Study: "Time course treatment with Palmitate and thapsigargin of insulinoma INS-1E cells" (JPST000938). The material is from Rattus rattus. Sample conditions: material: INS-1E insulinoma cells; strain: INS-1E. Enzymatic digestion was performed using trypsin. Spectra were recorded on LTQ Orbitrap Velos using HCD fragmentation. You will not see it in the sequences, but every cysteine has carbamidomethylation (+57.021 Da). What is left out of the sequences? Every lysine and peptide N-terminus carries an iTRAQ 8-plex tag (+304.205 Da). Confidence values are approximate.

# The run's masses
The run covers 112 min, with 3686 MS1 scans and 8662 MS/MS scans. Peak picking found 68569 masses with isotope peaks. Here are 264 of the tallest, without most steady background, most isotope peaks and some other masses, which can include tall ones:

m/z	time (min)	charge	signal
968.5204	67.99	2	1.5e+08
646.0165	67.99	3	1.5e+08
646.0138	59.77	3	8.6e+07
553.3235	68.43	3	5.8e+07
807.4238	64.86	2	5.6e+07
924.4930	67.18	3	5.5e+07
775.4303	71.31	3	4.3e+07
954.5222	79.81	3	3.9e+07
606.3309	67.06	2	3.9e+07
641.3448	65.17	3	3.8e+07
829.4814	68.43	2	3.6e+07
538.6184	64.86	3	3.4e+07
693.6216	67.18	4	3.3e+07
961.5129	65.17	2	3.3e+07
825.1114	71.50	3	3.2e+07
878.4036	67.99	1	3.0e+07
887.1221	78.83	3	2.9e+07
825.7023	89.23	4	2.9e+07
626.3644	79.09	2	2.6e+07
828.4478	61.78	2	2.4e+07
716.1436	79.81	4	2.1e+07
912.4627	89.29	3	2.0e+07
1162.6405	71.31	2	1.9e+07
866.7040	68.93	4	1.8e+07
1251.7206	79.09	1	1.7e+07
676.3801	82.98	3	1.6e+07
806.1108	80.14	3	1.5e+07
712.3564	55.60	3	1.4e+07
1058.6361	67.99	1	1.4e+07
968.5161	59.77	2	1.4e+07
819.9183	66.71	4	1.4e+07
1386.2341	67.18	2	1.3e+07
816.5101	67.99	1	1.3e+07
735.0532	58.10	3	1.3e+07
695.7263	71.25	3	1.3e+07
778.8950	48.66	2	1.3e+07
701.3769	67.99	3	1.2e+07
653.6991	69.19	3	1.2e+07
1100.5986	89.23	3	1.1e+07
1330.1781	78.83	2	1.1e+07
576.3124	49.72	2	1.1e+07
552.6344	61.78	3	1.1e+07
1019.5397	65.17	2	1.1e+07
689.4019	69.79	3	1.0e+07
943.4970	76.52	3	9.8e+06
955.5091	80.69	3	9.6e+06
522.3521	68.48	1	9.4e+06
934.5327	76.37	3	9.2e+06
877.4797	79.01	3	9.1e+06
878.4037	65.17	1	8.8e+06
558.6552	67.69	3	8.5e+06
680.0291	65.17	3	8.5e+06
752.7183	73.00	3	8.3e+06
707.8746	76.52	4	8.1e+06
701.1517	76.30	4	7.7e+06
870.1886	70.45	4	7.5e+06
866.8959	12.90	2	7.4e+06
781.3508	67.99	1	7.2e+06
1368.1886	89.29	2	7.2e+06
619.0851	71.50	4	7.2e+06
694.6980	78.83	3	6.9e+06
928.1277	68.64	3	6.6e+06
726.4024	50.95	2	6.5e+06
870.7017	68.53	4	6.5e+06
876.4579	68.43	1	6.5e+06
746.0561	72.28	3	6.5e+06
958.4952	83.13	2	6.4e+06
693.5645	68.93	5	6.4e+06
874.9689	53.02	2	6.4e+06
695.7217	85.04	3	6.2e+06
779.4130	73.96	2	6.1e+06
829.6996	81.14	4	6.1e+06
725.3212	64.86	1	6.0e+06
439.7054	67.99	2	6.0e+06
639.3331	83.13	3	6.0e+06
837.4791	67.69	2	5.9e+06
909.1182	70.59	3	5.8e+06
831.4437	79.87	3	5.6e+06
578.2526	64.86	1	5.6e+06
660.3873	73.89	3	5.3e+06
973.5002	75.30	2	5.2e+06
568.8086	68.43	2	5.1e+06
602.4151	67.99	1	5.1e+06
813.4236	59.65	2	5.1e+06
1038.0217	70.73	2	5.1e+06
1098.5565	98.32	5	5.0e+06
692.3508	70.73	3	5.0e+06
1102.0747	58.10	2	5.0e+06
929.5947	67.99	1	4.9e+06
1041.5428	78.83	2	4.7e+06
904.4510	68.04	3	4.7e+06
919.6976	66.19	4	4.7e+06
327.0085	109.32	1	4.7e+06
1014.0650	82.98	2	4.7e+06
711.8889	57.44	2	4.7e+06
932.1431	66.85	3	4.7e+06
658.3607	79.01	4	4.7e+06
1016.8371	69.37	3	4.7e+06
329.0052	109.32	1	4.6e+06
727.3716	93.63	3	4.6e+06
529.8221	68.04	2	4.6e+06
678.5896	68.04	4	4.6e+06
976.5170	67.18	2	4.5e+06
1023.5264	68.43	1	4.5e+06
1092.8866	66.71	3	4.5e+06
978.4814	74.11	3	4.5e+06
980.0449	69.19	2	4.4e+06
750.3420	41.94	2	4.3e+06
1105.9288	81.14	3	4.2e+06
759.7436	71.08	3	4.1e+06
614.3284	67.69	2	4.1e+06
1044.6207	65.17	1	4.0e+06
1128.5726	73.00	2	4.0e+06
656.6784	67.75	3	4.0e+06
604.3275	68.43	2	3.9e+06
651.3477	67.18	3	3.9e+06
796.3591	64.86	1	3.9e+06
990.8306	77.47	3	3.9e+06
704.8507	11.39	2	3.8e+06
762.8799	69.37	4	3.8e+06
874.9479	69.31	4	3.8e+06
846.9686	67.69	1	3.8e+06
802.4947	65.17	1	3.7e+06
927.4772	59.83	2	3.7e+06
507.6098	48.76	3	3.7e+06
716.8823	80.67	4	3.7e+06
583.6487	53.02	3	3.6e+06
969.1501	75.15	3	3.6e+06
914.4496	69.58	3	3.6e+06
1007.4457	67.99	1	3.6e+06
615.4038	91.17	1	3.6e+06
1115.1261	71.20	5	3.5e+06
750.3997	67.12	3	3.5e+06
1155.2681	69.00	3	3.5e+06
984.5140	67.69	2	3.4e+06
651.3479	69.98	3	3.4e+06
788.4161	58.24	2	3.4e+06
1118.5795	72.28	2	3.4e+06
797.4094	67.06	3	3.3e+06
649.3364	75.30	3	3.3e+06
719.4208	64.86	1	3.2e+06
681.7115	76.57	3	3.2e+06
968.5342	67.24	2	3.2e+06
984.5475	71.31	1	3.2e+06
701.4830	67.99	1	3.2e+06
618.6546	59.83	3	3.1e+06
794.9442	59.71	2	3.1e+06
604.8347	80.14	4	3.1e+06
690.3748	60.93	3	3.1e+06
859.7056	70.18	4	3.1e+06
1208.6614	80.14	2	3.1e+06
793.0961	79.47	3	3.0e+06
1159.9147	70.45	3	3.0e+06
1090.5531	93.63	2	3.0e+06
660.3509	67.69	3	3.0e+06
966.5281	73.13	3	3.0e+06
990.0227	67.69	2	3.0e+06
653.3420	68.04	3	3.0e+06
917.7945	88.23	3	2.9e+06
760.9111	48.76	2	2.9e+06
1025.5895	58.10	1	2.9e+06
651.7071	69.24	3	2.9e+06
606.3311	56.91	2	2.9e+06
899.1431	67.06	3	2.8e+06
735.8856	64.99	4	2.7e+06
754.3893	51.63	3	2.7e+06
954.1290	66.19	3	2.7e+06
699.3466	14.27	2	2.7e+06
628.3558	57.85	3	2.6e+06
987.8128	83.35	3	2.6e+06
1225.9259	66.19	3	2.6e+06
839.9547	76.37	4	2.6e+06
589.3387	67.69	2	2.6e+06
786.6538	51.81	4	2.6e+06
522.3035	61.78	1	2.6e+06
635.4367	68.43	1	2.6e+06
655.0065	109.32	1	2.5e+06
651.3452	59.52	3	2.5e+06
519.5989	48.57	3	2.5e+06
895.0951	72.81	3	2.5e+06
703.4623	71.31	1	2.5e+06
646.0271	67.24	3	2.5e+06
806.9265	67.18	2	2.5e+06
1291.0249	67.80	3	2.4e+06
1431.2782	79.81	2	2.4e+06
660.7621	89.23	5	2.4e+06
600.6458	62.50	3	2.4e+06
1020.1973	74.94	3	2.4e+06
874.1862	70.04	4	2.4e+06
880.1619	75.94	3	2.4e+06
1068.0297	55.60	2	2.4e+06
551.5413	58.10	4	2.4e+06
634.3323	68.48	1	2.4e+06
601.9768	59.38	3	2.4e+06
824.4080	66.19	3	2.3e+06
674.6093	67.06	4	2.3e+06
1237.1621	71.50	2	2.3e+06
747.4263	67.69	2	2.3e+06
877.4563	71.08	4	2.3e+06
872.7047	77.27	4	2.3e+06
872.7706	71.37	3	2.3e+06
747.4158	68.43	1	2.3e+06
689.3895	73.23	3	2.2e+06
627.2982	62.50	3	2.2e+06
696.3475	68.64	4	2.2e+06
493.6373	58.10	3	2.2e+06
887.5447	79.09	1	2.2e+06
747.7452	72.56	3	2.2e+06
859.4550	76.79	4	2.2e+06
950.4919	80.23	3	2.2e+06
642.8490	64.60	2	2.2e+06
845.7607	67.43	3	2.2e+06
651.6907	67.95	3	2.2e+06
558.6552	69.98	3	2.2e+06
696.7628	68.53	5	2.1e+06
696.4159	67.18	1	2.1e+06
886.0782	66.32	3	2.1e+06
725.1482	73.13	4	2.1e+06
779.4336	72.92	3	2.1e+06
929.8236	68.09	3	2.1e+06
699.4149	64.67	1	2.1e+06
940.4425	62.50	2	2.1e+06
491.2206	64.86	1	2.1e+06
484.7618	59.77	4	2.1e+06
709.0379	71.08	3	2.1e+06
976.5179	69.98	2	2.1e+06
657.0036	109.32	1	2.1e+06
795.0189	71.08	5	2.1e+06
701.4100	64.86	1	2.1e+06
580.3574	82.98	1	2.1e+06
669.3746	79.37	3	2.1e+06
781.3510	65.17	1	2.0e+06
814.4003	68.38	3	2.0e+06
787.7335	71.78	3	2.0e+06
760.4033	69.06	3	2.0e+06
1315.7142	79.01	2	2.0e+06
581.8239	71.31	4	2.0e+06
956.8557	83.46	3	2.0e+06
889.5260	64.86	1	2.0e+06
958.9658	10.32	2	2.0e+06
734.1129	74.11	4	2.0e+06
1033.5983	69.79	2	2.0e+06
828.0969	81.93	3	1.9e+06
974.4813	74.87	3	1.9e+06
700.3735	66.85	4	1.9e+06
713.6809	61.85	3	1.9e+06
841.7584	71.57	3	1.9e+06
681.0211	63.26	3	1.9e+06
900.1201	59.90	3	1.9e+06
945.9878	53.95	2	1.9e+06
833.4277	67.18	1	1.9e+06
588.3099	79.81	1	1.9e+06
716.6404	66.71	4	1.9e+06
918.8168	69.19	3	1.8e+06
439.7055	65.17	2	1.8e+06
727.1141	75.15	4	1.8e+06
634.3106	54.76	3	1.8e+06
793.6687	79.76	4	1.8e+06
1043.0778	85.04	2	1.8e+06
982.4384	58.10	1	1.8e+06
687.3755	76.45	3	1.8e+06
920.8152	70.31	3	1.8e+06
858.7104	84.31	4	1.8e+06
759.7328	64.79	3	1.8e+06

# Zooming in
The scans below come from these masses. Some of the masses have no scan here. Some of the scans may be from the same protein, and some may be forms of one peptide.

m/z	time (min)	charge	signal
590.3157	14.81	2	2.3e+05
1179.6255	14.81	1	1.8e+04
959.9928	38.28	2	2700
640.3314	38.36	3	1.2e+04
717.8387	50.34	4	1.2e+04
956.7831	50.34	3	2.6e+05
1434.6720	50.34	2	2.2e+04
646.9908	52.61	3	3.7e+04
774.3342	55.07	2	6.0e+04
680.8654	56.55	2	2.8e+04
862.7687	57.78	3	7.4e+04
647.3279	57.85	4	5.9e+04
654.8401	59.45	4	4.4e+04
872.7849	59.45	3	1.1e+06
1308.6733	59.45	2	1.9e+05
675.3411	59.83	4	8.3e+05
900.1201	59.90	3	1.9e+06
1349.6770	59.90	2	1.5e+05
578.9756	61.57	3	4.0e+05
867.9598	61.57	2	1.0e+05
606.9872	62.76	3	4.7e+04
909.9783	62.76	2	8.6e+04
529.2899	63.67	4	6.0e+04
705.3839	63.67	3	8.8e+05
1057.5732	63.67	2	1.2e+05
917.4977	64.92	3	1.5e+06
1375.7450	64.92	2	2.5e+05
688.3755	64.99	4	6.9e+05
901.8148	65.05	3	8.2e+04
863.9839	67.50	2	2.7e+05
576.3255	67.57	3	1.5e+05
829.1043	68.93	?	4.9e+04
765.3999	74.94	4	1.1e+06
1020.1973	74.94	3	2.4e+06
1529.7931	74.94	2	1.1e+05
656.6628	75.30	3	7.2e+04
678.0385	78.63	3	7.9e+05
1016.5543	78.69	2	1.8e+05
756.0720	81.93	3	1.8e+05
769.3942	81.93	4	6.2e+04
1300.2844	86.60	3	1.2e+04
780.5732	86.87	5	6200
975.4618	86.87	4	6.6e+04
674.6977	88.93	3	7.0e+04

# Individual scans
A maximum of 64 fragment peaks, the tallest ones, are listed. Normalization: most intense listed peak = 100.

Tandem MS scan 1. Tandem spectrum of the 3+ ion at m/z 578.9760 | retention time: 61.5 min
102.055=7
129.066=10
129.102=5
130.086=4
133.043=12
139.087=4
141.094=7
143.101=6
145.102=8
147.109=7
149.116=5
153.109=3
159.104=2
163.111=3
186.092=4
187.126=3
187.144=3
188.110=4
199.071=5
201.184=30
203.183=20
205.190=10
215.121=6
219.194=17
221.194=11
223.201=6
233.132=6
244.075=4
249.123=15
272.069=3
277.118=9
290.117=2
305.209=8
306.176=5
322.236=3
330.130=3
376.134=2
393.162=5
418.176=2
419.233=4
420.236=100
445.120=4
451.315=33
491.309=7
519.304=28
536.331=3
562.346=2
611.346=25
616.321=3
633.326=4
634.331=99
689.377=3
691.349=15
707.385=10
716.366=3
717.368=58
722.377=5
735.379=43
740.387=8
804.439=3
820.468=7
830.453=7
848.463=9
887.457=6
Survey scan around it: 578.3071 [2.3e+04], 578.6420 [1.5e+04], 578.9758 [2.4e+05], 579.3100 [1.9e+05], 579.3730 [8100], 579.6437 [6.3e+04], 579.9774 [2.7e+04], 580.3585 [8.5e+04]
Peptide matches: {"DVDTIFECK": "99%"}
Source protein: Zinc finger protein 800 (Zfp800, A0A0G2JY61, Rattus norvegicus)
Identified fragments: 102.055 (Imm-E) | 133.043 (Imm-C(cam)) | 249.123 (int. FE-CO) | 277.118 (int. FE) | 305.209 (intact tag) | 306.176 (y2^2) | 420.236 (b1) | 451.315 (y1) | 491.309 (a2) | 519.304 (b2) | 611.346 (y2) | 616.321 (b3-H2O) | 634.331 (b3) | 707.385 (a4) | 717.368 (b4-H2O) | 722.377 (y3-H2O) | 735.379 (b4) | 740.387 (y3) | 820.468 (a5) | 830.453 (b5-H2O) | 848.463 (b5) | 887.457 (y4)

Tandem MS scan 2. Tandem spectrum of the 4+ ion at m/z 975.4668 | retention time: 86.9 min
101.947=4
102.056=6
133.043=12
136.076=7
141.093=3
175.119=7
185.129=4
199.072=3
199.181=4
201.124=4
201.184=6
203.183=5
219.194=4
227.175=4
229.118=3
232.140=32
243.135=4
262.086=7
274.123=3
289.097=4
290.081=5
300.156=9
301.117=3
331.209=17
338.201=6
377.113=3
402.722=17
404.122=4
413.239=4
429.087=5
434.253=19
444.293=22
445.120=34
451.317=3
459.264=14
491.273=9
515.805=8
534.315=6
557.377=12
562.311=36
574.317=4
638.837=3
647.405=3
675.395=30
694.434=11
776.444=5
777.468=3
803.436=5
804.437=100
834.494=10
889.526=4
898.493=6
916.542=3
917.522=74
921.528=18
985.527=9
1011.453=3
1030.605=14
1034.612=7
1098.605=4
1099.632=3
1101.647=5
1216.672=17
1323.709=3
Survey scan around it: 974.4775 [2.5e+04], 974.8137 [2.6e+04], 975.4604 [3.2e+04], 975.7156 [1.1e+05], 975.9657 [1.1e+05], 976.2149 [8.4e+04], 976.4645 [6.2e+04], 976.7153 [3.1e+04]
Peptide matches: {"EGALELLADLCENM[Oxidation]DNAADFCQLSGM[Oxidation]HLLVGR": "99%"}
Source protein: Hsp70-binding protein 1 (Hspbp1, Q6IMX7, Rattus norvegicus)
Identified fragments: 102.056 (Imm-E) | 133.043 (Imm-C(cam)) | 175.119 (y1) | 185.129 (int. AL) | 199.181 (int. LL-CO) | 201.124 (int. LS) | 227.175 (int. LL) | 229.118 (int. DL) | 232.140 (y2) | 243.135 (int. LE) | 262.086 (int. NM[Oxidation]) | 274.123 (int. LC) | 289.097 (int. CQ) | 290.081 (int. CE) | 300.156 (int. LAD) | 301.117 (int. DNA) | 331.209 (y3) | 377.113 (int. NM[Oxidation]D) | 404.122 (int. CEN) | 413.239 (int. LLAD) | 434.253 (b1) | 444.293 (y4) | 491.273 (b2) | 534.315 (a3) | 557.377 (y5) | 562.311 (b3) | 647.405 (a4) | 675.395 (b4) | 694.434 (y6) | 776.444 (a5) | 777.468 (y7-CH4SO) | 804.437 (b5) | 834.494 (y8-CH4SO) | 889.526 (a6) | 898.493 (y8) | 917.522 (b6) | 921.528 (y9-CH4SO) | 985.527 (y9) | 1030.605 (b7) | 1034.612 (y10-CH4SO) | 1098.605 (y10) | 1101.647 (b8) | 1216.672 (b9)

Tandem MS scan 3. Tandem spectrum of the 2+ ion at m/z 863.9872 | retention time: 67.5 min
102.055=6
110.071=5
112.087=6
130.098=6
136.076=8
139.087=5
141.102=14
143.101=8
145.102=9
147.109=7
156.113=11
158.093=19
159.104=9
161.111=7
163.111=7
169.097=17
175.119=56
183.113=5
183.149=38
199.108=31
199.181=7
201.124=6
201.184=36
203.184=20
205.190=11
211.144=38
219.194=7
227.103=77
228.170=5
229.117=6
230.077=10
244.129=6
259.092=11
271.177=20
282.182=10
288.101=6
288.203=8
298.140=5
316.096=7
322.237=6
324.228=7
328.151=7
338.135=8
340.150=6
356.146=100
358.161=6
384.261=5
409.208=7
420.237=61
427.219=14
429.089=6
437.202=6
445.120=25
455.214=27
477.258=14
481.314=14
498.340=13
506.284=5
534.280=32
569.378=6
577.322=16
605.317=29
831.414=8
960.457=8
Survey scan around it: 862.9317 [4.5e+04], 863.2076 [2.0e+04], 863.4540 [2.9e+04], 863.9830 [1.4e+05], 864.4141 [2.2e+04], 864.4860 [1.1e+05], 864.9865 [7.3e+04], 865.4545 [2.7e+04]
Peptide matches: {"DGGAPEEVVAPLLR": "99%"}
Source protein: Tubulin polyglutamylase complex subunit 1 (Tpgs1, D4A463, Rattus norvegicus)
Identified fragments: 102.055 (Imm-E) | 112.087 (Imm-R-NH3) | 158.093 (y1-NH3) | 175.119 (y1) | 271.177 (y2-NH3) | 282.182 (int. APL) | 288.203 (y2) | 298.140 (int. APE) | 324.228 (int. PLL) | 338.135 (int. PEE-H2O) | 340.150 (int. EEV-H2O) | 356.146 (int. PEE) | 358.161 (int. EEV) | 384.261 (y7^2) | 420.237 (b1) | 455.214 (int. PEEV) | 477.258 (b2) | 481.314 (y4-NH3) | 498.340 (y4) | 506.284 (a3) | 534.280 (b3) | 569.378 (y5) | 577.322 (a4) | 605.317 (b4) | 831.414 (b6) | 960.457 (b7)

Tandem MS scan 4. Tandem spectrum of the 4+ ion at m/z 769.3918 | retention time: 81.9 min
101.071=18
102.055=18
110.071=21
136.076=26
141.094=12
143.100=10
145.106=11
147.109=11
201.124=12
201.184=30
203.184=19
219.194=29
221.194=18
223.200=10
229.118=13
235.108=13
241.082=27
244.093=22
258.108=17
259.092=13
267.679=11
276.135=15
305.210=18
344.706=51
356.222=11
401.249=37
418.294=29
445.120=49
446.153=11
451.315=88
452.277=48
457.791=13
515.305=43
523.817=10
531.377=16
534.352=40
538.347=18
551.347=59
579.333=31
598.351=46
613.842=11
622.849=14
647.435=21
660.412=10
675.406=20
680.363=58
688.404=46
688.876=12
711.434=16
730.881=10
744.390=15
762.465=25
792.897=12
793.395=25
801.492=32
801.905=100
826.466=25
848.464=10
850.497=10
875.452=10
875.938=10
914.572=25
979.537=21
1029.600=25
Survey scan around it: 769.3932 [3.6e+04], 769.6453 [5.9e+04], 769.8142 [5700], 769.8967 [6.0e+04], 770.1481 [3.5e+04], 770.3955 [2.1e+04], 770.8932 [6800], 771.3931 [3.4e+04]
Peptide matches: {"FVHLLDQSDQDFQEELDLM[Oxidation]K": "99%"}
Source protein: IQ motif containing GTPase activating protein 1 (Iqgap1, A0A8I6AJK7, Rattus norvegicus)
Identified fragments: 101.071 (Imm-Q) | 102.055 (Imm-E) | 110.071 (Imm-H) | 201.124 (int. LD-CO) | 229.118 (int. LD) | 241.082 (int. EE-H2O) | 244.093 (int. DQ) | 258.108 (int. QE) | 259.092 (int. EE) | 276.135 (int. FQ) | 305.210 (intact tag) | 344.706 (b3^2) | 356.222 (y3^2) | 401.249 (b4^2) | 446.153 (int. DQSD) | 451.315 (y1) | 452.277 (b1) | 457.791 (b5^2) | 515.305 (b6^2) | 534.352 (y2-CH4SO) | 551.347 (b2) | 579.333 (b7^2) | 598.351 (y2) | 613.842 (b8-H2O^2) | 622.849 (b8^2) | 647.435 (y3-CH4SO) | 660.412 (a3) | 680.363 (b9^2) | 688.404 (b3) | 711.434 (y3) | 744.390 (b10^2) | 762.465 (y4-CH4SO) | 792.897 (b11-H2O^2) | 793.395 (b11-NH3^2) | 801.492 (b4) | 801.905 (b11^2) | 826.466 (y4) | 914.572 (b5) | 1029.600 (b6)

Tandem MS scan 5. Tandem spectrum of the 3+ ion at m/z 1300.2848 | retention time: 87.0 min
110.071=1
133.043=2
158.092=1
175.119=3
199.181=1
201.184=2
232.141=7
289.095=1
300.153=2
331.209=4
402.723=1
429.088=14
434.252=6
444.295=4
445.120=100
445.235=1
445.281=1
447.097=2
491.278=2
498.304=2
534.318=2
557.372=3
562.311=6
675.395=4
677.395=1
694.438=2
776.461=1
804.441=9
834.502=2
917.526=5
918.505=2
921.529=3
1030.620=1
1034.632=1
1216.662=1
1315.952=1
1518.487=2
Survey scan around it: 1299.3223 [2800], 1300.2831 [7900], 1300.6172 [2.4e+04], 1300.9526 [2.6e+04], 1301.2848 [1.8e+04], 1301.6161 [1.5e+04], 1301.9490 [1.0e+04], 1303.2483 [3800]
The same neutral mass as scan 2, at another charge and at about the same time. Shared peaks include that scan's b7, b9, y1, y2, y3, y4, y5 and y6.
Peptide matches: {"EGALELLADLCENM[Oxidation]DNAADFCQLSGM[Oxidation]HLLVGR": "90%"}
Source protein: Hsp70-binding protein 1 (Hspbp1, Q6IMX7, Rattus norvegicus)
Identified fragments: 110.071 (Imm-H) | 133.043 (Imm-C(cam)) | 158.092 (y1-NH3) | 175.119 (y1) | 232.141 (y2) | 300.153 (int. LAD) | 331.209 (y3) | 434.252 (b1) | 444.295 (y4) | 491.278 (b2) | 534.318 (a3) | 557.372 (y5) | 562.311 (b3) | 675.395 (b4) | 694.438 (y6) | 804.441 (b5) | 834.502 (y8-CH4SO) | 917.526 (b6) | 921.529 (y9-CH4SO) | 1030.620 (b7) | 1216.662 (b9)

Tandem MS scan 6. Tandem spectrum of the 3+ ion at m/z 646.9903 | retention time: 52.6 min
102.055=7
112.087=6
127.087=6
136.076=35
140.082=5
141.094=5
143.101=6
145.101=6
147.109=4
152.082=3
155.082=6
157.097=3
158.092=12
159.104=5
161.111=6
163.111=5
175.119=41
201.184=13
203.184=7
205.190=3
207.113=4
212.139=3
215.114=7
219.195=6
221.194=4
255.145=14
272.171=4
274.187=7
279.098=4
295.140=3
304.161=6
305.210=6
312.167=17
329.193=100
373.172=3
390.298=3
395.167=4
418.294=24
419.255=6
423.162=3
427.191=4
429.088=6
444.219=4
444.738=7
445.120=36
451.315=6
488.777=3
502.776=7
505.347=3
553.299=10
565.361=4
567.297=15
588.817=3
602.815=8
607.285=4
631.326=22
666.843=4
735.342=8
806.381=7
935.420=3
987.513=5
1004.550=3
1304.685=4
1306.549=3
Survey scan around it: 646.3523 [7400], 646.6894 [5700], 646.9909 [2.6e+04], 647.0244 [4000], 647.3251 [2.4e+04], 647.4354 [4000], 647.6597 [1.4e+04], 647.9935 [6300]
Peptide matches: {"IFRD[Dehydrated]GEEAGAYDGPR": "60%", "IFRDGE[Dehydrated]EAGAYDGPR": "30%"}
Source protein: Protein disulfide-isomerase A3 (Pdia3, P11598, Rattus norvegicus)
Identified fragments, taking the likeliest candidate: 102.055 (Imm-E) | 112.087 (Imm-R-NH3) | 127.087 (int. GP-CO) | 136.076 (Imm-Y) | 155.082 (int. GP) | 158.092 (y1-NH3) | 175.119 (y1) | 255.145 (y2-NH3) | 272.171 (y2) | 279.098 (int. YD) | 295.140 (y5-H2O^2) | 305.210 (intact tag) | 312.167 (y3-NH3) | 329.193 (y3) | 390.298 (a1) | 418.294 (b1) | 427.191 (y4-NH3) | 444.219 (y4) | 502.776 (b6^2) | 565.361 (b2) | 567.297 (b7^2) | 602.815 (b8^2) | 607.285 (y5) | 631.326 (b9^2) | 666.843 (b10^2) | 735.342 (y7) | 806.381 (y8) | 935.420 (y9) | 987.513 (b6-NH3) | 1004.550 (b6)

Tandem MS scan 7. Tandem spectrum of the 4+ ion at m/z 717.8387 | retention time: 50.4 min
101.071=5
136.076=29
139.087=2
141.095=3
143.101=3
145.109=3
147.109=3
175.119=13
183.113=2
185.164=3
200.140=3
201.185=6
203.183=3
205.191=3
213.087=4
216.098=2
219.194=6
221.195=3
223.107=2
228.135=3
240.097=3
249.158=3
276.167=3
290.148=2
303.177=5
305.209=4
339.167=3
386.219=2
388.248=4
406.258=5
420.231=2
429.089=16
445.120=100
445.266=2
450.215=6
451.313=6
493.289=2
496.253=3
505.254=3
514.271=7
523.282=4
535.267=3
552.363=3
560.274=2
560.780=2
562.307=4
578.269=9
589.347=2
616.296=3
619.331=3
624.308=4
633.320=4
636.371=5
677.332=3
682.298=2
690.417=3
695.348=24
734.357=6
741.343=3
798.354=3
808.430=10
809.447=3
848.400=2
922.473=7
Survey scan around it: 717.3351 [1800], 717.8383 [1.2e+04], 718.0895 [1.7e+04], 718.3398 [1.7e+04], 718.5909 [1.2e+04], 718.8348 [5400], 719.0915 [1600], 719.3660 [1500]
Peptide matches: {"TSSDLNSQQVLYSDNNGYQM[Oxidation]QR": "99%"}
Source protein: Ab2-450 (Man2b2, Q7TP34, Rattus norvegicus)
Identified fragments: 101.071 (Imm-Q) | 136.076 (Imm-Y) | 175.119 (y1) | 303.177 (y2) | 305.209 (intact tag) | 386.219 (y3-CH4SO) | 406.258 (b1) | 450.215 (y3) | 493.289 (b2) | 514.271 (y4-CH4SO) | 562.307 (b3-H2O) | 578.269 (y4) | 677.332 (b4-H2O) | 695.348 (b4) | 734.357 (y6-CH4SO) | 741.343 (y5) | 798.354 (y6) | 808.430 (b5) | 809.447 (b5 13C) | 848.400 (y7-CH4SO) | 922.473 (b6)

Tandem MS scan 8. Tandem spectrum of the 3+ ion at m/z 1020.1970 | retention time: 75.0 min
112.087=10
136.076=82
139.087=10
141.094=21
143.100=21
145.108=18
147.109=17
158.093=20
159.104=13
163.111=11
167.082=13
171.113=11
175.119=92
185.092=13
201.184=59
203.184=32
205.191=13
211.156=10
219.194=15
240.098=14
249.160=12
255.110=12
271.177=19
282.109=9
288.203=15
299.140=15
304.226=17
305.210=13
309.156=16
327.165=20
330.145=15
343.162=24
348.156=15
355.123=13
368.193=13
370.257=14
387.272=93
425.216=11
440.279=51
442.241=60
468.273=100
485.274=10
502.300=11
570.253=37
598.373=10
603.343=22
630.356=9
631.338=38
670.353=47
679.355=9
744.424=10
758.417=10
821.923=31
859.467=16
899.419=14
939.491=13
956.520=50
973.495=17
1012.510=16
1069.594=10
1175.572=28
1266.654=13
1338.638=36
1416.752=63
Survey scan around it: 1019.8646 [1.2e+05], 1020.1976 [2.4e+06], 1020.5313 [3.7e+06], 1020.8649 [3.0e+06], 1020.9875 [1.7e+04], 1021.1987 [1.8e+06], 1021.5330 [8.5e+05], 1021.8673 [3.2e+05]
Peptide matches: {"YYLNDLDRVADPSYLPTQQDVLR": "99%"}
Source protein: Guanine nucleotide-binding protein G(q) subunit alpha (Gnaq, P82471, Rattus norvegicus)
Identified fragments: 112.087 (Imm-R-NH3) | 136.076 (Imm-Y) | 158.093 (y1-NH3) | 167.082 (int. PS-H2O) | 171.113 (int. VA) | 175.119 (y1) | 185.092 (int. PS) | 271.177 (y2-NH3) | 288.203 (y2) | 305.210 (intact tag) | 309.156 (int. PTQ-H2O) | 327.165 (int. PTQ) | 330.145 (int. PSY-H2O) | 343.162 (int. LND) | 348.156 (int. PSY) | 387.272 (y3) | 440.279 (a1) | 442.241 (int. DRVA) | 468.273 (b1) | 485.274 (y4-NH3) | 502.300 (y4) | 570.253 (int. PTQQD) | 603.343 (a2) | 630.356 (y5) | 631.338 (b2) | 670.353 (b8-H2O^2) | 679.355 (b8^2) | 744.424 (b3) | 758.417 (y6) | 821.923 (b11^2) | 859.467 (y7) | 939.491 (y8-NH3) | 956.520 (y8) | 973.495 (b5) | 1069.594 (y9) | 1416.752 (y12)

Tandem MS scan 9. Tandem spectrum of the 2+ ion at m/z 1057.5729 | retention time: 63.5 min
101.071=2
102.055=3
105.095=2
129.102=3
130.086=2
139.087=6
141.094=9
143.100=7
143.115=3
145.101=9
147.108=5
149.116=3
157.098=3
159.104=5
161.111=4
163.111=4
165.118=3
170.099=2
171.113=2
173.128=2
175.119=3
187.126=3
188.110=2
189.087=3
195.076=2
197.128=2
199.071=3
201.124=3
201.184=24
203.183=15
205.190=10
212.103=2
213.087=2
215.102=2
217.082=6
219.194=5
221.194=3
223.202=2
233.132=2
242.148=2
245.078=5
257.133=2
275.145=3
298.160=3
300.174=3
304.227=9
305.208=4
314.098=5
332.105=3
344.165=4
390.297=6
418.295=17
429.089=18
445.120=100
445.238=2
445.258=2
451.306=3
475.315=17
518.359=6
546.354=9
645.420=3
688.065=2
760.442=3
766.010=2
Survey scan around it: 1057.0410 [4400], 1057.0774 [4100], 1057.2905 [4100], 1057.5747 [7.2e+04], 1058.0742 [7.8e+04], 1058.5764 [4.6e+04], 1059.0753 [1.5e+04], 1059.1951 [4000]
Peptide matches: {"LGAVDESLSEETQK": "90%"}
Source protein: ERO1-like protein alpha (Ero1a, Q8R4A1, Rattus norvegicus)
Identified fragments: 101.071 (Imm-Q) | 102.055 (Imm-E) | 305.208 (intact tag) | 390.297 (a1) | 418.295 (b1) | 475.315 (b2) | 518.359 (a3) | 546.354 (b3) | 645.420 (b4) | 760.442 (b5)

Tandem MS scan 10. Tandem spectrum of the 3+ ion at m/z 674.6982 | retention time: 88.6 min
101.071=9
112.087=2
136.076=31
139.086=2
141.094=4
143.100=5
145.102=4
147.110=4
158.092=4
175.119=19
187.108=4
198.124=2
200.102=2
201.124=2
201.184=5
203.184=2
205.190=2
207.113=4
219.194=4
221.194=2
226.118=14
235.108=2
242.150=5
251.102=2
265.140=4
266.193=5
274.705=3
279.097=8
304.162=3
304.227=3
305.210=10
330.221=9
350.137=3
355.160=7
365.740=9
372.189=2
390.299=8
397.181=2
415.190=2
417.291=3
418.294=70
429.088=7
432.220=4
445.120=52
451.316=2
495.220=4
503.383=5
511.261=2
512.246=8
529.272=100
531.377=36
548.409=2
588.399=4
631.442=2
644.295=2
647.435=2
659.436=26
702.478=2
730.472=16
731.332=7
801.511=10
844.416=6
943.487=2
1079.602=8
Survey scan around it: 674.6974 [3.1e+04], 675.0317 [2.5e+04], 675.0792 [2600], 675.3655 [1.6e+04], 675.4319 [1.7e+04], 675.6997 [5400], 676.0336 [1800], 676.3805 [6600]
Peptide matches: {"LIQAAYDVLSDPQER": "99%"}
Source protein: DnaJ heat shock protein family (Hsp40) member C21 (Dnajc21, A0A0G2QC19, Rattus norvegicus)
Identified fragments: 101.071 (Imm-Q) | 112.087 (Imm-R-NH3) | 136.076 (Imm-Y) | 158.092 (y1-NH3) | 175.119 (y1) | 198.124 (int. PQ-CO) | 200.102 (int. QA) | 201.124 (int. LS) | 207.113 (int. AY-CO) | 226.118 (int. PQ) | 235.108 (int. AY) | 242.150 (int. IQ) | 251.102 (int. YD-CO) | 265.140 (y4^2) | 279.097 (int. YD) | 304.162 (y2) | 305.210 (intact tag) | 350.137 (int. AYD) | 355.160 (int. PQE) | 390.299 (a1) | 415.190 (y3-NH3) | 418.294 (b1) | 432.220 (y3) | 503.383 (a2) | 511.261 (y4-H2O) | 512.246 (y4-NH3) | 529.272 (y4) | 531.377 (b2) | 631.442 (a3) | 644.295 (y5) | 659.436 (b3) | 702.478 (a4) | 730.472 (b4) | 731.332 (y6) | 801.511 (b5) | 844.416 (y7) | 943.487 (y8) | 1079.602 (b7)

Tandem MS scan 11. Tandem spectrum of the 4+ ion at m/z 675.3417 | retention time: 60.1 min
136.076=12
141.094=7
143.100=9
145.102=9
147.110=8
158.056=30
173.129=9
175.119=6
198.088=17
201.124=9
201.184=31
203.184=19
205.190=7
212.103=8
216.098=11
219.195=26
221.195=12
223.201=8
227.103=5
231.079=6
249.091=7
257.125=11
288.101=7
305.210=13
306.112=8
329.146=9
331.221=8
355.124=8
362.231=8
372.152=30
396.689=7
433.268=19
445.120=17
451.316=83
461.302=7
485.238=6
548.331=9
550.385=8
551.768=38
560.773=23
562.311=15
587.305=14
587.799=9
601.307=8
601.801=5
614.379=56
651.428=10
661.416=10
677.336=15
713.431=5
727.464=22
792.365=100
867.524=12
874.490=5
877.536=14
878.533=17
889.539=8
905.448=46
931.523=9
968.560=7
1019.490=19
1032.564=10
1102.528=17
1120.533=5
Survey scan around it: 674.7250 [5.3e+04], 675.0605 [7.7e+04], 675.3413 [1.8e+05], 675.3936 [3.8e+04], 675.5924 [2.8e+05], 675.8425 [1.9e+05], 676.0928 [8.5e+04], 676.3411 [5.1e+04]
Peptide matches: {"GAEDDLNTVAAGTM[Oxidation]TGM[Oxidation]LYK": "99%"}
Source protein: Mitochondrial import inner membrane translocase subunit TIM23 (Timm23-ps8, A0A8I6AW24, Rattus norvegicus)
Identified fragments: 136.076 (Imm-Y) | 173.129 (int. TV-CO) | 198.088 (int. NT-H2O) | 201.124 (int. TV) | 216.098 (int. NT) | 231.079 (int. TM[Oxidation]-H2O) | 249.091 (int. TM[Oxidation]) | 288.101 (int. GTM[Oxidation]-H2O) | 305.210 (intact tag) | 306.112 (int. GTM[Oxidation]) | 362.231 (b1) | 433.268 (b2) | 451.316 (y1) | 562.311 (b3) | 614.379 (y2) | 677.336 (b4) | 727.464 (y3) | 792.365 (b5) | 867.524 (y5-CH4SO) | 874.490 (y4) | 905.448 (b6) | 931.523 (y5) | 968.560 (y6-CH4SO) | 1019.490 (b7) | 1032.564 (y6) | 1102.528 (b8-H2O) | 1120.533 (b8)

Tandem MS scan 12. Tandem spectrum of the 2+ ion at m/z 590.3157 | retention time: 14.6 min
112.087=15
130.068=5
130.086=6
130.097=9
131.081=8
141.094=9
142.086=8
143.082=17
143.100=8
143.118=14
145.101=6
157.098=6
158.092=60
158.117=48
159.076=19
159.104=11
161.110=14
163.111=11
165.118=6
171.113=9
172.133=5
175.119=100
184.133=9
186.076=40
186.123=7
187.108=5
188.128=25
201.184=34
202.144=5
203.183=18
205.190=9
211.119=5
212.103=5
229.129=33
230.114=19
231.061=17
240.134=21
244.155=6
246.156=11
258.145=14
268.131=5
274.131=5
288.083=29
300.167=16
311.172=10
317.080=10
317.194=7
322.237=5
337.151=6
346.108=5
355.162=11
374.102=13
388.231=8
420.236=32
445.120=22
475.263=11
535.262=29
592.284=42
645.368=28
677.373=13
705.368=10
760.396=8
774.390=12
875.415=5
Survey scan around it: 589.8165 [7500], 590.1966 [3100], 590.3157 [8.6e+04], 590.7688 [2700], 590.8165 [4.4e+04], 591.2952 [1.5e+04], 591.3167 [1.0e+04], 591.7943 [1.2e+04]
Peptide matches: {"DDGLSAAAR": "99%"}
Source protein: Small EDRK-rich factor 2 (Serf2, A0A8I6GM20, Rattus norvegicus)
Identified fragments: 112.087 (Imm-R-NH3) | 158.092 (y1-NH3) | 175.119 (y1) | 212.103 (int. SAA-H2O) | 229.129 (y2-NH3) | 230.114 (int. SAA) | 240.134 (int. GLS-H2O) | 246.156 (y2) | 258.145 (int. GLS) | 300.167 (y3-NH3) | 317.194 (y3) | 388.231 (y4) | 420.236 (b1) | 475.263 (y5) | 535.262 (b2) | 592.284 (b3) | 645.368 (y7) | 677.373 (a4) | 705.368 (b4) | 760.396 (y8) | 774.390 (b5-H2O)

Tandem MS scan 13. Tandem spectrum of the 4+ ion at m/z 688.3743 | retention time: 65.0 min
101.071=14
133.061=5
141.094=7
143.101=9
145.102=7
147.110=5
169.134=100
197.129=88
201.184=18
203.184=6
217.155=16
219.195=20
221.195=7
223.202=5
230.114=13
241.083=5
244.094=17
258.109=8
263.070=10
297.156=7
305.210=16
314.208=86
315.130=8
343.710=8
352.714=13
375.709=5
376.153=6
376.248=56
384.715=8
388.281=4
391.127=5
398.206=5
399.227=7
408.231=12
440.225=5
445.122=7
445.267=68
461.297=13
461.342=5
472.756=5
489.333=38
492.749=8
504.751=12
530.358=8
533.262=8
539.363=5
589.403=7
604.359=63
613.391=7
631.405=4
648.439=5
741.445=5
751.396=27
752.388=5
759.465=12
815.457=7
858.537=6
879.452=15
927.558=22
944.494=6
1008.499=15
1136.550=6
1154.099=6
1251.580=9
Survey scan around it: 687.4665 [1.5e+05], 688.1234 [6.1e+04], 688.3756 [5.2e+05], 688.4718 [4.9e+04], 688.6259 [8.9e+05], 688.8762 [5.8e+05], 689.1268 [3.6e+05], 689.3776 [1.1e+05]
Peptide matches: {"ALDM[Oxidation]QEGADQPKTQVSIPVV": "99%"}
Source protein: Isoform 1 of 6-phosphofructo-2-kinase/fructose-2,6-bisphosphatase 2 (Pfkfb2, Q9JJH5-2, Rattus norvegicus) (or a close relative)
Identified fragments: 101.071 (Imm-Q) | 217.155 (y2) | 244.094 (int. GAD) | 258.109 (int. EGA) | 305.210 (intact tag) | 314.208 (y3) | 315.130 (int. QEG) | 376.153 (int. LDM[Oxidation]) | 376.248 (b1) | 391.127 (int. DM[Oxidation]Q) | 461.342 (a2) | 489.333 (b2) | 604.359 (b3) | 613.391 (y6) | 631.405 (int. PKT) | 741.445 (y7) | 751.396 (b4) | 752.388 (b4 13C) | 759.465 (int. QPKT) | 815.457 (b5-CH4SO) | 858.537 (int. PKTQV) | 879.452 (b5) | 944.494 (b6-CH4SO) | 1008.499 (b6) | 1136.550 (b8) | 1154.099 (b16-NH3^2) | 1251.580 (b9)

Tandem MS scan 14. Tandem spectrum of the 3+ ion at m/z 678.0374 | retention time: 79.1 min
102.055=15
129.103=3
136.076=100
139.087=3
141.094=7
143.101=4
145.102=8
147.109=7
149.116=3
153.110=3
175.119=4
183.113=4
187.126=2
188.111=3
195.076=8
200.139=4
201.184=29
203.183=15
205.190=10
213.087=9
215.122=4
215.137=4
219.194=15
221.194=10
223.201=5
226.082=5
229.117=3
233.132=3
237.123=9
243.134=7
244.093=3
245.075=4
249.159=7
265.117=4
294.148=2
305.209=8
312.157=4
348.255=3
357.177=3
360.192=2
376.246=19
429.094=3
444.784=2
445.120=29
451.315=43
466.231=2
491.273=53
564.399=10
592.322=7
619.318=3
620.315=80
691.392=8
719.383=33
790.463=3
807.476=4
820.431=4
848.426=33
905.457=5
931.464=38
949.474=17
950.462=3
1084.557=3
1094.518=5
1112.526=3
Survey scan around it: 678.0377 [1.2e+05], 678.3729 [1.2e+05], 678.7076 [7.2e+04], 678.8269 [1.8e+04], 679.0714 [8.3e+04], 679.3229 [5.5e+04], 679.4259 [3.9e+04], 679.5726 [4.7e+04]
Peptide matches: {"ADEVETYLENLK": "99%"}
Source protein: Transmembrane protein 87A (Predicted) (Tmem87a, A6HPI7, Rattus norvegicus)
Identified fragments: 102.055 (Imm-E) | 136.076 (Imm-Y) | 215.137 (int. LE-CO) | 226.082 (int. EN-H2O) | 229.117 (int. EV) | 237.123 (int. TY-CO) | 243.134 (int. LE) | 244.093 (int. EN) | 245.075 (int. DE) | 265.117 (int. TY) | 305.209 (intact tag) | 348.255 (a1) | 357.177 (int. LEN) | 376.246 (b1) | 451.315 (y1) | 491.273 (b2) | 564.399 (y2) | 592.322 (a3) | 620.315 (b3) | 691.392 (a4) | 719.383 (b4) | 790.463 (y4-NH3) | 807.476 (y4) | 820.431 (a5) | 848.426 (b5) | 931.464 (b6-H2O) | 949.474 (b6) | 950.462 (b6 13C) | 1094.518 (b7-H2O) | 1112.526 (b7)

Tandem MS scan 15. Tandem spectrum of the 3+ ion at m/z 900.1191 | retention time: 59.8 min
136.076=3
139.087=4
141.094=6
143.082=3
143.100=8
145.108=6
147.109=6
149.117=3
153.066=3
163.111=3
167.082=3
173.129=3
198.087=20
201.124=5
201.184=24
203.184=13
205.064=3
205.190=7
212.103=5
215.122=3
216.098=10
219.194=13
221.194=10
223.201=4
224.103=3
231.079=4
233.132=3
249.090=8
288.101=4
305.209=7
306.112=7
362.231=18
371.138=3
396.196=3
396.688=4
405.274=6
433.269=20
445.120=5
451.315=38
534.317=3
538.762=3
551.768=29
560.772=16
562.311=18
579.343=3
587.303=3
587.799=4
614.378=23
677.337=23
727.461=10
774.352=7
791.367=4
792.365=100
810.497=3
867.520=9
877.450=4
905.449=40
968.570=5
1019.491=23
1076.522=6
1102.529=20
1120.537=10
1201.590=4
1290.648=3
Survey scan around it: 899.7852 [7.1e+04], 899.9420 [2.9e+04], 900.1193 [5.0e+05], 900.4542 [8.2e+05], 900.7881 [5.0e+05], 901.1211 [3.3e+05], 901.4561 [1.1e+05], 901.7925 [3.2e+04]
Same neutral mass as scan 11, in a different charge state and at about the same time. The peaks in common include scan 11's b4, b5, b6, b7, b8, y1, y2 and y3.
Peptide matches: {"GAEDDLNTVAAGTM[Oxidation]TGM[Oxidation]LYK": "99%"}
Source protein: Mitochondrial import inner membrane translocase subunit TIM23 (Timm23-ps8, A0A8I6AW24, Rattus norvegicus)
Identified fragments: 136.076 (Imm-Y) | 143.082 (int. AA) | 173.129 (int. TV-CO) | 198.087 (int. NT-H2O) | 201.124 (int. TV) | 205.064 (int. GM[Oxidation]) | 216.098 (int. NT) | 231.079 (int. TM[Oxidation]-H2O) | 249.090 (int. TM[Oxidation]) | 288.101 (int. GTM[Oxidation]-H2O) | 305.209 (intact tag) | 306.112 (int. GTM[Oxidation]) | 362.231 (b1) | 405.274 (a2) | 433.269 (b2) | 451.315 (y1) | 534.317 (a3) | 562.311 (b3) | 614.378 (y2) | 677.337 (b4) | 727.461 (y3) | 774.352 (b5-H2O) | 792.365 (b5) | 810.497 (y4-CH4SO) | 867.520 (y5-CH4SO) | 877.450 (a6) | 905.449 (b6) | 968.570 (y6-CH4SO) | 1019.491 (b7) | 1102.529 (b8-H2O) | 1120.537 (b8) | 1201.590 (b9-H2O) | 1290.648 (b10)

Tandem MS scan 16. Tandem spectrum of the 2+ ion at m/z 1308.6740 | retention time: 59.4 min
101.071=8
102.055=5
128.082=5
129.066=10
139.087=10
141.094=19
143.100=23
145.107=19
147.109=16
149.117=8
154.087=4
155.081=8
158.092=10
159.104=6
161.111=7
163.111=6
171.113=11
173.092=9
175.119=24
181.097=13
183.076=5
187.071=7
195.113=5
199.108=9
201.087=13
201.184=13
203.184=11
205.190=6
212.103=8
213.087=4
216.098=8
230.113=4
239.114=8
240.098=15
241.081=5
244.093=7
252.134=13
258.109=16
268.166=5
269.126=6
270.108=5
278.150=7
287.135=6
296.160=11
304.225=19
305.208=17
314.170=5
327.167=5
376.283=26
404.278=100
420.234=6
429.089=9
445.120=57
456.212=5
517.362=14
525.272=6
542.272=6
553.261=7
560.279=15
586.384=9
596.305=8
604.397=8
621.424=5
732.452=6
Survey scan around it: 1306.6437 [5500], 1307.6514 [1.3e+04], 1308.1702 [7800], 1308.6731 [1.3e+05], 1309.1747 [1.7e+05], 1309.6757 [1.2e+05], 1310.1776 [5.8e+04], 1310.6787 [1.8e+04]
Peptide matches: {"VLSQATPPTAGEAELATDQQER": "90%"}
Source protein: Hsp70-binding protein 1 (Hspbp1, Q6IMX7, Rattus norvegicus)
Identified fragments: 101.071 (Imm-Q) | 102.055 (Imm-E) | 158.092 (y1-NH3) | 175.119 (y1) | 212.103 (int. TAG-H2O) | 230.113 (int. TAG) | 240.098 (int. AGE-H2O) | 258.109 (int. AGE) | 278.150 (int. TPP-H2O) | 287.135 (y2-NH3) | 296.160 (int. TPP) | 305.208 (intact tag) | 314.170 (int. AEL) | 327.167 (int. PTAG) | 376.283 (a1) | 404.278 (b1) | 456.212 (int. PTAGE) | 517.362 (b2) | 542.272 (y4-H2O) | 553.261 (int. PPTAGE) | 560.279 (y4) | 586.384 (b3-H2O) | 604.397 (b3) | 732.452 (b4)

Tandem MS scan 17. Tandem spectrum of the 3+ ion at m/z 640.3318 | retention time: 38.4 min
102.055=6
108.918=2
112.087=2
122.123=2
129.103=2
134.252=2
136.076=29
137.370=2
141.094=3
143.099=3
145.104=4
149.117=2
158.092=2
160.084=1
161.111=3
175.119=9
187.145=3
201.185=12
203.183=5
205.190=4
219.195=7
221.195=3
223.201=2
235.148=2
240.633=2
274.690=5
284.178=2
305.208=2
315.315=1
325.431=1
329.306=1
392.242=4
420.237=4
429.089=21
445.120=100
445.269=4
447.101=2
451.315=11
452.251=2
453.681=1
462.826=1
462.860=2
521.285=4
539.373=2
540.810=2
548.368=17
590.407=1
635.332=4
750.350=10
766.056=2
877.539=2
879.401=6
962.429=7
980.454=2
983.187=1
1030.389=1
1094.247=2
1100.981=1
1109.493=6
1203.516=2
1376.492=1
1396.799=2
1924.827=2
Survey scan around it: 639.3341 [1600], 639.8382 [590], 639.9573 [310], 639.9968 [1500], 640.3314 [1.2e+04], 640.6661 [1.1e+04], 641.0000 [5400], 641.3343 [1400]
Peptide matches: {"SENDETEYVPK": "99%"}
Source protein: Transferrin receptor protein 1 (Tfrc, Q99376, Rattus norvegicus)
Identified fragments: 102.055 (Imm-E) | 136.076 (Imm-Y) | 274.690 (y2^2) | 305.208 (intact tag) | 392.242 (b1) | 451.315 (y1) | 521.285 (b2) | 548.368 (y2) | 635.332 (b3) | 750.350 (b4) | 879.401 (b5) | 962.429 (b6-H2O) | 980.454 (b6) | 1109.493 (b7)

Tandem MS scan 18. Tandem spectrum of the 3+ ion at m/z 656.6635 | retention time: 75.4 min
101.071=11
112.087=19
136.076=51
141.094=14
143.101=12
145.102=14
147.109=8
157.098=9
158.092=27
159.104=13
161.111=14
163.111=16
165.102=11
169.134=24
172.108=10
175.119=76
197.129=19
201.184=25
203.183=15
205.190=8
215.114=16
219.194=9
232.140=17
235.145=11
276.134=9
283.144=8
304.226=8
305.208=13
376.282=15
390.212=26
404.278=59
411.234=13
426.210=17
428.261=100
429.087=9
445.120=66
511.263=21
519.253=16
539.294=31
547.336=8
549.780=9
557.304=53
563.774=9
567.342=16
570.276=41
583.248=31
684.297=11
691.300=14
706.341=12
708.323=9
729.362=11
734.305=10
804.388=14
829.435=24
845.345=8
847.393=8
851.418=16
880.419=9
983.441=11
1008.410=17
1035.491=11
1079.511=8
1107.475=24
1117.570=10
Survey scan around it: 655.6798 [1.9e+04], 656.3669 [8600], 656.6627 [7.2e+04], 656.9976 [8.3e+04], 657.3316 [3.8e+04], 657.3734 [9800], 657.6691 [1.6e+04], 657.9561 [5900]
Peptide matches: {"VYFDFQIGDEPVGR with a sodium ion in place of a proton (+21.982 Da) (unlocalised)": "90%"}
Source protein: Peptidyl-prolyl cis-trans isomerase B (Ppib, P24368, Rattus norvegicus)
Identified fragments: 101.071 (Imm-Q) | 112.087 (Imm-R-NH3) | 136.076 (Imm-Y) | 157.098 (int. VG) | 158.092 (y1-NH3) | 169.134 (int. PV-CO) | 175.119 (y1) | 197.129 (int. PV) | 215.114 (y2-NH3) | 232.140 (y2) | 276.134 (int. FQ) | 305.208 (intact tag) | 376.282 (a1) | 404.278 (b1) | 411.234 (y4-NH3) | 428.261 (y4) | 539.294 (y5-H2O) | 557.304 (y5) | 567.342 (b2) | 729.362 (y7) | 851.418 (b4) | 1117.570 (y10)

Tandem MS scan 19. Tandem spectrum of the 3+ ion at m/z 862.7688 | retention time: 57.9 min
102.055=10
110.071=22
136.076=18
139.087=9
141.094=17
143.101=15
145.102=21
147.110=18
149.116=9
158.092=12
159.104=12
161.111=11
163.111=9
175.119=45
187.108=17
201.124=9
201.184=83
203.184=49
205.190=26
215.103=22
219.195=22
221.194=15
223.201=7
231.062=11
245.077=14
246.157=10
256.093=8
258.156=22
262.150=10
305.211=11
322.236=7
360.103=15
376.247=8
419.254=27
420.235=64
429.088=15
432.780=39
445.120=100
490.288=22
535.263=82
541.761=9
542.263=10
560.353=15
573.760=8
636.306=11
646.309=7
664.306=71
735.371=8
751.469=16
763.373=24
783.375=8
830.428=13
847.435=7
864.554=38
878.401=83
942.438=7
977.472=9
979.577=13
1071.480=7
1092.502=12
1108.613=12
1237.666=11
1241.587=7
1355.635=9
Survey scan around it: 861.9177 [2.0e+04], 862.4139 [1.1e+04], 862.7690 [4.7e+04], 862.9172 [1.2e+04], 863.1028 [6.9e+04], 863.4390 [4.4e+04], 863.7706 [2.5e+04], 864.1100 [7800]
Peptide matches: {"DDEVDVDGTVEEDLGKSR": "99%"}
Source protein: Endoplasmin (Hsp90b1, Q66HD0, Rattus norvegicus)
Identified fragments: 102.055 (Imm-E) | 158.092 (y1-NH3) | 175.119 (y1) | 187.108 (int. VD-CO) | 201.124 (int. TV) | 215.103 (int. VD) | 245.077 (int. DE) | 262.150 (y2) | 305.211 (intact tag) | 420.235 (b1) | 432.780 (y5^2) | 490.288 (y6^2) | 535.263 (b2) | 636.306 (a3) | 664.306 (b3) | 735.371 (a4) | 751.469 (y4) | 763.373 (b4) | 864.554 (y5) | 878.401 (b5) | 977.472 (b6) | 979.577 (y6) | 1092.502 (b7) | 1108.613 (y7) | 1237.666 (y8)

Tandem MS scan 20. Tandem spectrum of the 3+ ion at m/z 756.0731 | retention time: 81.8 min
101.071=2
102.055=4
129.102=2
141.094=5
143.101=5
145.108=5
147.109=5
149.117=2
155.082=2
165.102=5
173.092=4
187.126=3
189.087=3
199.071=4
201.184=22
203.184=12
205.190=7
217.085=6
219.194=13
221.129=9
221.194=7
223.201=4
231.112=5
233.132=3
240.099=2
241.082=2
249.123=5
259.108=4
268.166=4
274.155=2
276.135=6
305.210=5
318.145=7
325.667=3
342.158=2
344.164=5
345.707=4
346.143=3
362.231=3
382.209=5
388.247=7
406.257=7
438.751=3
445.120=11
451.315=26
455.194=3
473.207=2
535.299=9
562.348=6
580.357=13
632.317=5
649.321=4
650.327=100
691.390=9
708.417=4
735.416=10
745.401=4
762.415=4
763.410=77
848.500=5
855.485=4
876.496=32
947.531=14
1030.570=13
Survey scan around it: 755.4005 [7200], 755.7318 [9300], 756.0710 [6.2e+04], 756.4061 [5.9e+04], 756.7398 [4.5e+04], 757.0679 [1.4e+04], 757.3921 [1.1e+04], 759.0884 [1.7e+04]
Peptide matches: {"TEDLLATFSEFQEK": "99%"}
Source protein: R3H domain and coiled-coil containing 1 (R3hcc1, F1LZB0, Rattus norvegicus)
Identified fragments: 101.071 (Imm-Q) | 102.055 (Imm-E) | 155.082 (int. AT-H2O) | 173.092 (int. AT) | 189.087 (int. SE-CO) | 199.071 (int. SE-H2O) | 217.085 (int. SE) | 221.129 (int. TF-CO) | 231.112 (int. TF-H2O) | 249.123 (int. TF) | 276.135 (int. FQ) | 305.210 (intact tag) | 345.707 (y3-H2O^2) | 406.257 (b1) | 451.315 (y1) | 535.299 (b2) | 562.348 (y2-H2O) | 580.357 (y2) | 632.317 (b3-H2O) | 650.327 (b3) | 691.390 (y3-NH3) | 708.417 (y3) | 735.416 (a4) | 745.401 (b4-H2O) | 763.410 (b4) | 848.500 (a5) | 855.485 (y4) | 876.496 (b5) | 947.531 (b6) | 1030.570 (b7-H2O)

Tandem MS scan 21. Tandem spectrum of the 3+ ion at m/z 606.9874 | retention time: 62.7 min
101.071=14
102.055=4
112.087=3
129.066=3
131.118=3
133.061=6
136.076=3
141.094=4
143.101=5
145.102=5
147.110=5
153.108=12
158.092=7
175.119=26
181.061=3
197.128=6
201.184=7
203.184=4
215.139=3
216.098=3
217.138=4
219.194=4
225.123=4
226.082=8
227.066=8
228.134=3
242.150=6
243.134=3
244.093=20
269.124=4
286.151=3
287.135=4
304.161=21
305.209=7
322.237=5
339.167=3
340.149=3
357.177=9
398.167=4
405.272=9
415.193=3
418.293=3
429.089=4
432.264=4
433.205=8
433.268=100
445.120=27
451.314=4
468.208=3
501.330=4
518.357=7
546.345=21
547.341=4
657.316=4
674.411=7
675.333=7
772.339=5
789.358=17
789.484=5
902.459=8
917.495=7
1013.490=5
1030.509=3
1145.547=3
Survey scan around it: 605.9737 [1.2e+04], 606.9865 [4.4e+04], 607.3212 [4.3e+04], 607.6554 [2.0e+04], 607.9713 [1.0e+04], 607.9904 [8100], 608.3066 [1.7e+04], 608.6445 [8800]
Peptide matches: {"QIQDQLNELEER": "99%"}
Source protein: RNA polymerase-associated protein RTF1 homolog (Rtf1, A0A8I6AGX2, Rattus norvegicus)
Identified fragments: 101.071 (Imm-Q) | 102.055 (Imm-E) | 112.087 (Imm-R-NH3) | 158.092 (y1-NH3) | 175.119 (y1) | 215.139 (int. EL-CO) | 216.098 (int. QD-CO) | 225.123 (int. EL-H2O) | 228.134 (int. LN) | 242.150 (int. IQ) | 243.134 (int. EL) | 244.093 (int. QD) | 286.151 (y2-H2O) | 287.135 (y2-NH3) | 304.161 (y2) | 305.209 (intact tag) | 357.177 (int. IQD) | 405.272 (a1) | 415.193 (y3-H2O) | 433.205 (y3) | 433.268 (b1) | 518.357 (a2) | 546.345 (b2) | 547.341 (b2 13C) | 657.316 (y5-H2O) | 674.411 (b3) | 675.333 (y5) | 772.339 (y6-NH3) | 789.358 (y6) | 902.459 (y7) | 917.495 (b5) | 1013.490 (y8-NH3) | 1030.509 (y8) | 1145.547 (y9)

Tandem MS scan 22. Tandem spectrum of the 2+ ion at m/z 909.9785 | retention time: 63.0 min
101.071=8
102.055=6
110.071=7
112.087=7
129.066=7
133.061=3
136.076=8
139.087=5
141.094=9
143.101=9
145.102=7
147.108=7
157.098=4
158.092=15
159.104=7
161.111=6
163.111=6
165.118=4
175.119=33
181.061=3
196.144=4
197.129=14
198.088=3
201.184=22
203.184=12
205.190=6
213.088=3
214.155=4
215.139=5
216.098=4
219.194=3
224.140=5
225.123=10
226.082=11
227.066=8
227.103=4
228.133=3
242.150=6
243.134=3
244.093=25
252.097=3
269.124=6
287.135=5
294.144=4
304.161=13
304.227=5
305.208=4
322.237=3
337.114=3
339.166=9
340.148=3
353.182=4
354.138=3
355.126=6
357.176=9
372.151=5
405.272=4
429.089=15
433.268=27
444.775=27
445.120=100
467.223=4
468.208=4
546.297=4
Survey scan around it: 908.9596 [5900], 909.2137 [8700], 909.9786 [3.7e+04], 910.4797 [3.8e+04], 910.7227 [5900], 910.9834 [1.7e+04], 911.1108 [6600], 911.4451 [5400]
Same neutral mass as scan 21, at another charge and at about the same time. Recurring here: scan 21's b1, y1 and y2.
Peptide matches: {"QIQDQLNELEER": "90%"}
Source protein: RNA polymerase-associated protein RTF1 homolog (Rtf1, A0A8I6AGX2, Rattus norvegicus)
Identified fragments: 101.071 (Imm-Q) | 102.055 (Imm-E) | 112.087 (Imm-R-NH3) | 158.092 (y1-NH3) | 175.119 (y1) | 287.135 (y2-NH3) | 304.161 (y2) | 305.208 (intact tag) | 405.272 (a1) | 433.268 (b1) | 546.297 (y4)

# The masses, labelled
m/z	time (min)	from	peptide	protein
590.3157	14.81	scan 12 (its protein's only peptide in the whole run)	DDGLSAAAR	Serf2 (rests on one peptide)
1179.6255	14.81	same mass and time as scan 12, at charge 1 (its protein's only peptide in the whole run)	DDGLSAAAR	Serf2 (rests on one peptide)
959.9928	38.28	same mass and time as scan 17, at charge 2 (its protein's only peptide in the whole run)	SENDETEYVPK	Tfrc (rests on one peptide)
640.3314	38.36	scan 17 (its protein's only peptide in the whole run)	SENDETEYVPK	Tfrc (rests on one peptide)
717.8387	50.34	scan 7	TSSDLNSQQVLYSDNNGYQM[Oxidation]QR	Man2b2
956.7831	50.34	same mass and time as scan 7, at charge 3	TSSDLNSQQVLYSDNNGYQM[Oxidation]QR	Man2b2
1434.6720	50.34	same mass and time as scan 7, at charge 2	TSSDLNSQQVLYSDNNGYQM[Oxidation]QR	Man2b2
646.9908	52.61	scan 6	IFRD[Dehydrated]GEEAGAYDGPR (site uncertain)	Pdia3
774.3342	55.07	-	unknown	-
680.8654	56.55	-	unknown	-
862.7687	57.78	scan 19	DDEVDVDGTVEEDLGKSR	Hsp90b1
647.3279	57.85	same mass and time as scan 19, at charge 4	DDEVDVDGTVEEDLGKSR	Hsp90b1
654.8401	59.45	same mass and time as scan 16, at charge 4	VLSQATPPTAGEAELATDQQER	Hspbp1
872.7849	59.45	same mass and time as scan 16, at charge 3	VLSQATPPTAGEAELATDQQER	Hspbp1
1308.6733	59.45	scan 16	VLSQATPPTAGEAELATDQQER	Hspbp1
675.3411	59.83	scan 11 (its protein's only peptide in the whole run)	GAEDDLNTVAAGTM[Oxidation]TGM[Oxidation]LYK	Timm23-ps8 (rests on one peptide)
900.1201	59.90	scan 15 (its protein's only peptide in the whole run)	GAEDDLNTVAAGTM[Oxidation]TGM[Oxidation]LYK	Timm23-ps8 (rests on one peptide)
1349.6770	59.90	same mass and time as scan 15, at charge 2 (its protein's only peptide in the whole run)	GAEDDLNTVAAGTM[Oxidation]TGM[Oxidation]LYK	Timm23-ps8 (rests on one peptide)
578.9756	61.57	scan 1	DVDTIFECK	Zfp800
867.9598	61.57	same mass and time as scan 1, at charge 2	DVDTIFECK	Zfp800
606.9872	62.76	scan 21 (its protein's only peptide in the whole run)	QIQDQLNELEER	Rtf1 (rests on one peptide)
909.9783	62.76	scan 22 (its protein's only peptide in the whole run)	QIQDQLNELEER	Rtf1 (rests on one peptide)
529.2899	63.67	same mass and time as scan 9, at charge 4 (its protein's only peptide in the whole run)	LGAVDESLSEETQK	Ero1a (rests on one peptide)
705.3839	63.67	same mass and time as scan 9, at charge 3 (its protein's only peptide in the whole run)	LGAVDESLSEETQK	Ero1a (rests on one peptide)
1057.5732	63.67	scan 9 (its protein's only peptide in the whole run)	LGAVDESLSEETQK	Ero1a (rests on one peptide)
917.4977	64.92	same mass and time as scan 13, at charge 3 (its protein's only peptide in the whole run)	ALDM[Oxidation]QEGADQPKTQVSIPVV	Pfkfb2 (or a close relative) (rests on one peptide)
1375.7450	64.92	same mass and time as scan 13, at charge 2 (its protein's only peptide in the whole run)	ALDM[Oxidation]QEGADQPKTQVSIPVV	Pfkfb2 (or a close relative) (rests on one peptide)
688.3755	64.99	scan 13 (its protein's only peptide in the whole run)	ALDM[Oxidation]QEGADQPKTQVSIPVV	Pfkfb2 (or a close relative) (rests on one peptide)
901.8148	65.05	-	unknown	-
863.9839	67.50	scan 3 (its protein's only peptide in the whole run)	DGGAPEEVVAPLLR	Tpgs1 (rests on one peptide)
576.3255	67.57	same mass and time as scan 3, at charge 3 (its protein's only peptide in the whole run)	DGGAPEEVVAPLLR	Tpgs1 (rests on one peptide)
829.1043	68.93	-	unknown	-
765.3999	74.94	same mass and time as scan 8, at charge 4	YYLNDLDRVADPSYLPTQQDVLR	Gnaq
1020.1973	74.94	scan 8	YYLNDLDRVADPSYLPTQQDVLR	Gnaq
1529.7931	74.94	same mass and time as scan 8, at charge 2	YYLNDLDRVADPSYLPTQQDVLR	Gnaq
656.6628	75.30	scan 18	VYFDFQIGDEPVGR + a sodium ion in place of a proton (+21.982 Da) (site open)	Ppib
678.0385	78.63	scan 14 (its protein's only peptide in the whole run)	ADEVETYLENLK	Tmem87a (rests on one peptide)
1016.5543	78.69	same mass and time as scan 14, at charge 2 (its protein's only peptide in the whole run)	ADEVETYLENLK	Tmem87a (rests on one peptide)
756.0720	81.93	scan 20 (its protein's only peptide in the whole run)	TEDLLATFSEFQEK	R3hcc1 (rests on one peptide)
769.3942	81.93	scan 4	FVHLLDQSDQDFQEELDLM[Oxidation]K	Iqgap1
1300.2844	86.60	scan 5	EGALELLADLCENM[Oxidation]DNAADFCQLSGM[Oxidation]HLLVGR	Hspbp1
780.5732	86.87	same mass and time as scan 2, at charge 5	EGALELLADLCENM[Oxidation]DNAADFCQLSGM[Oxidation]HLLVGR	Hspbp1
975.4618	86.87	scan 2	EGALELLADLCENM[Oxidation]DNAADFCQLSGM[Oxidation]HLLVGR	Hspbp1
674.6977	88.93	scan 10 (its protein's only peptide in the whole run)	LIQAAYDVLSDPQER	Dnajc21 (rests on one peptide)

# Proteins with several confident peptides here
- Scans 2, 5 and 16: 2 peptides of Hsp70-binding protein 1 (Hspbp1, Q6IMX7, Rattus norvegicus). These scans cover residues 97-150 of its 357 residues.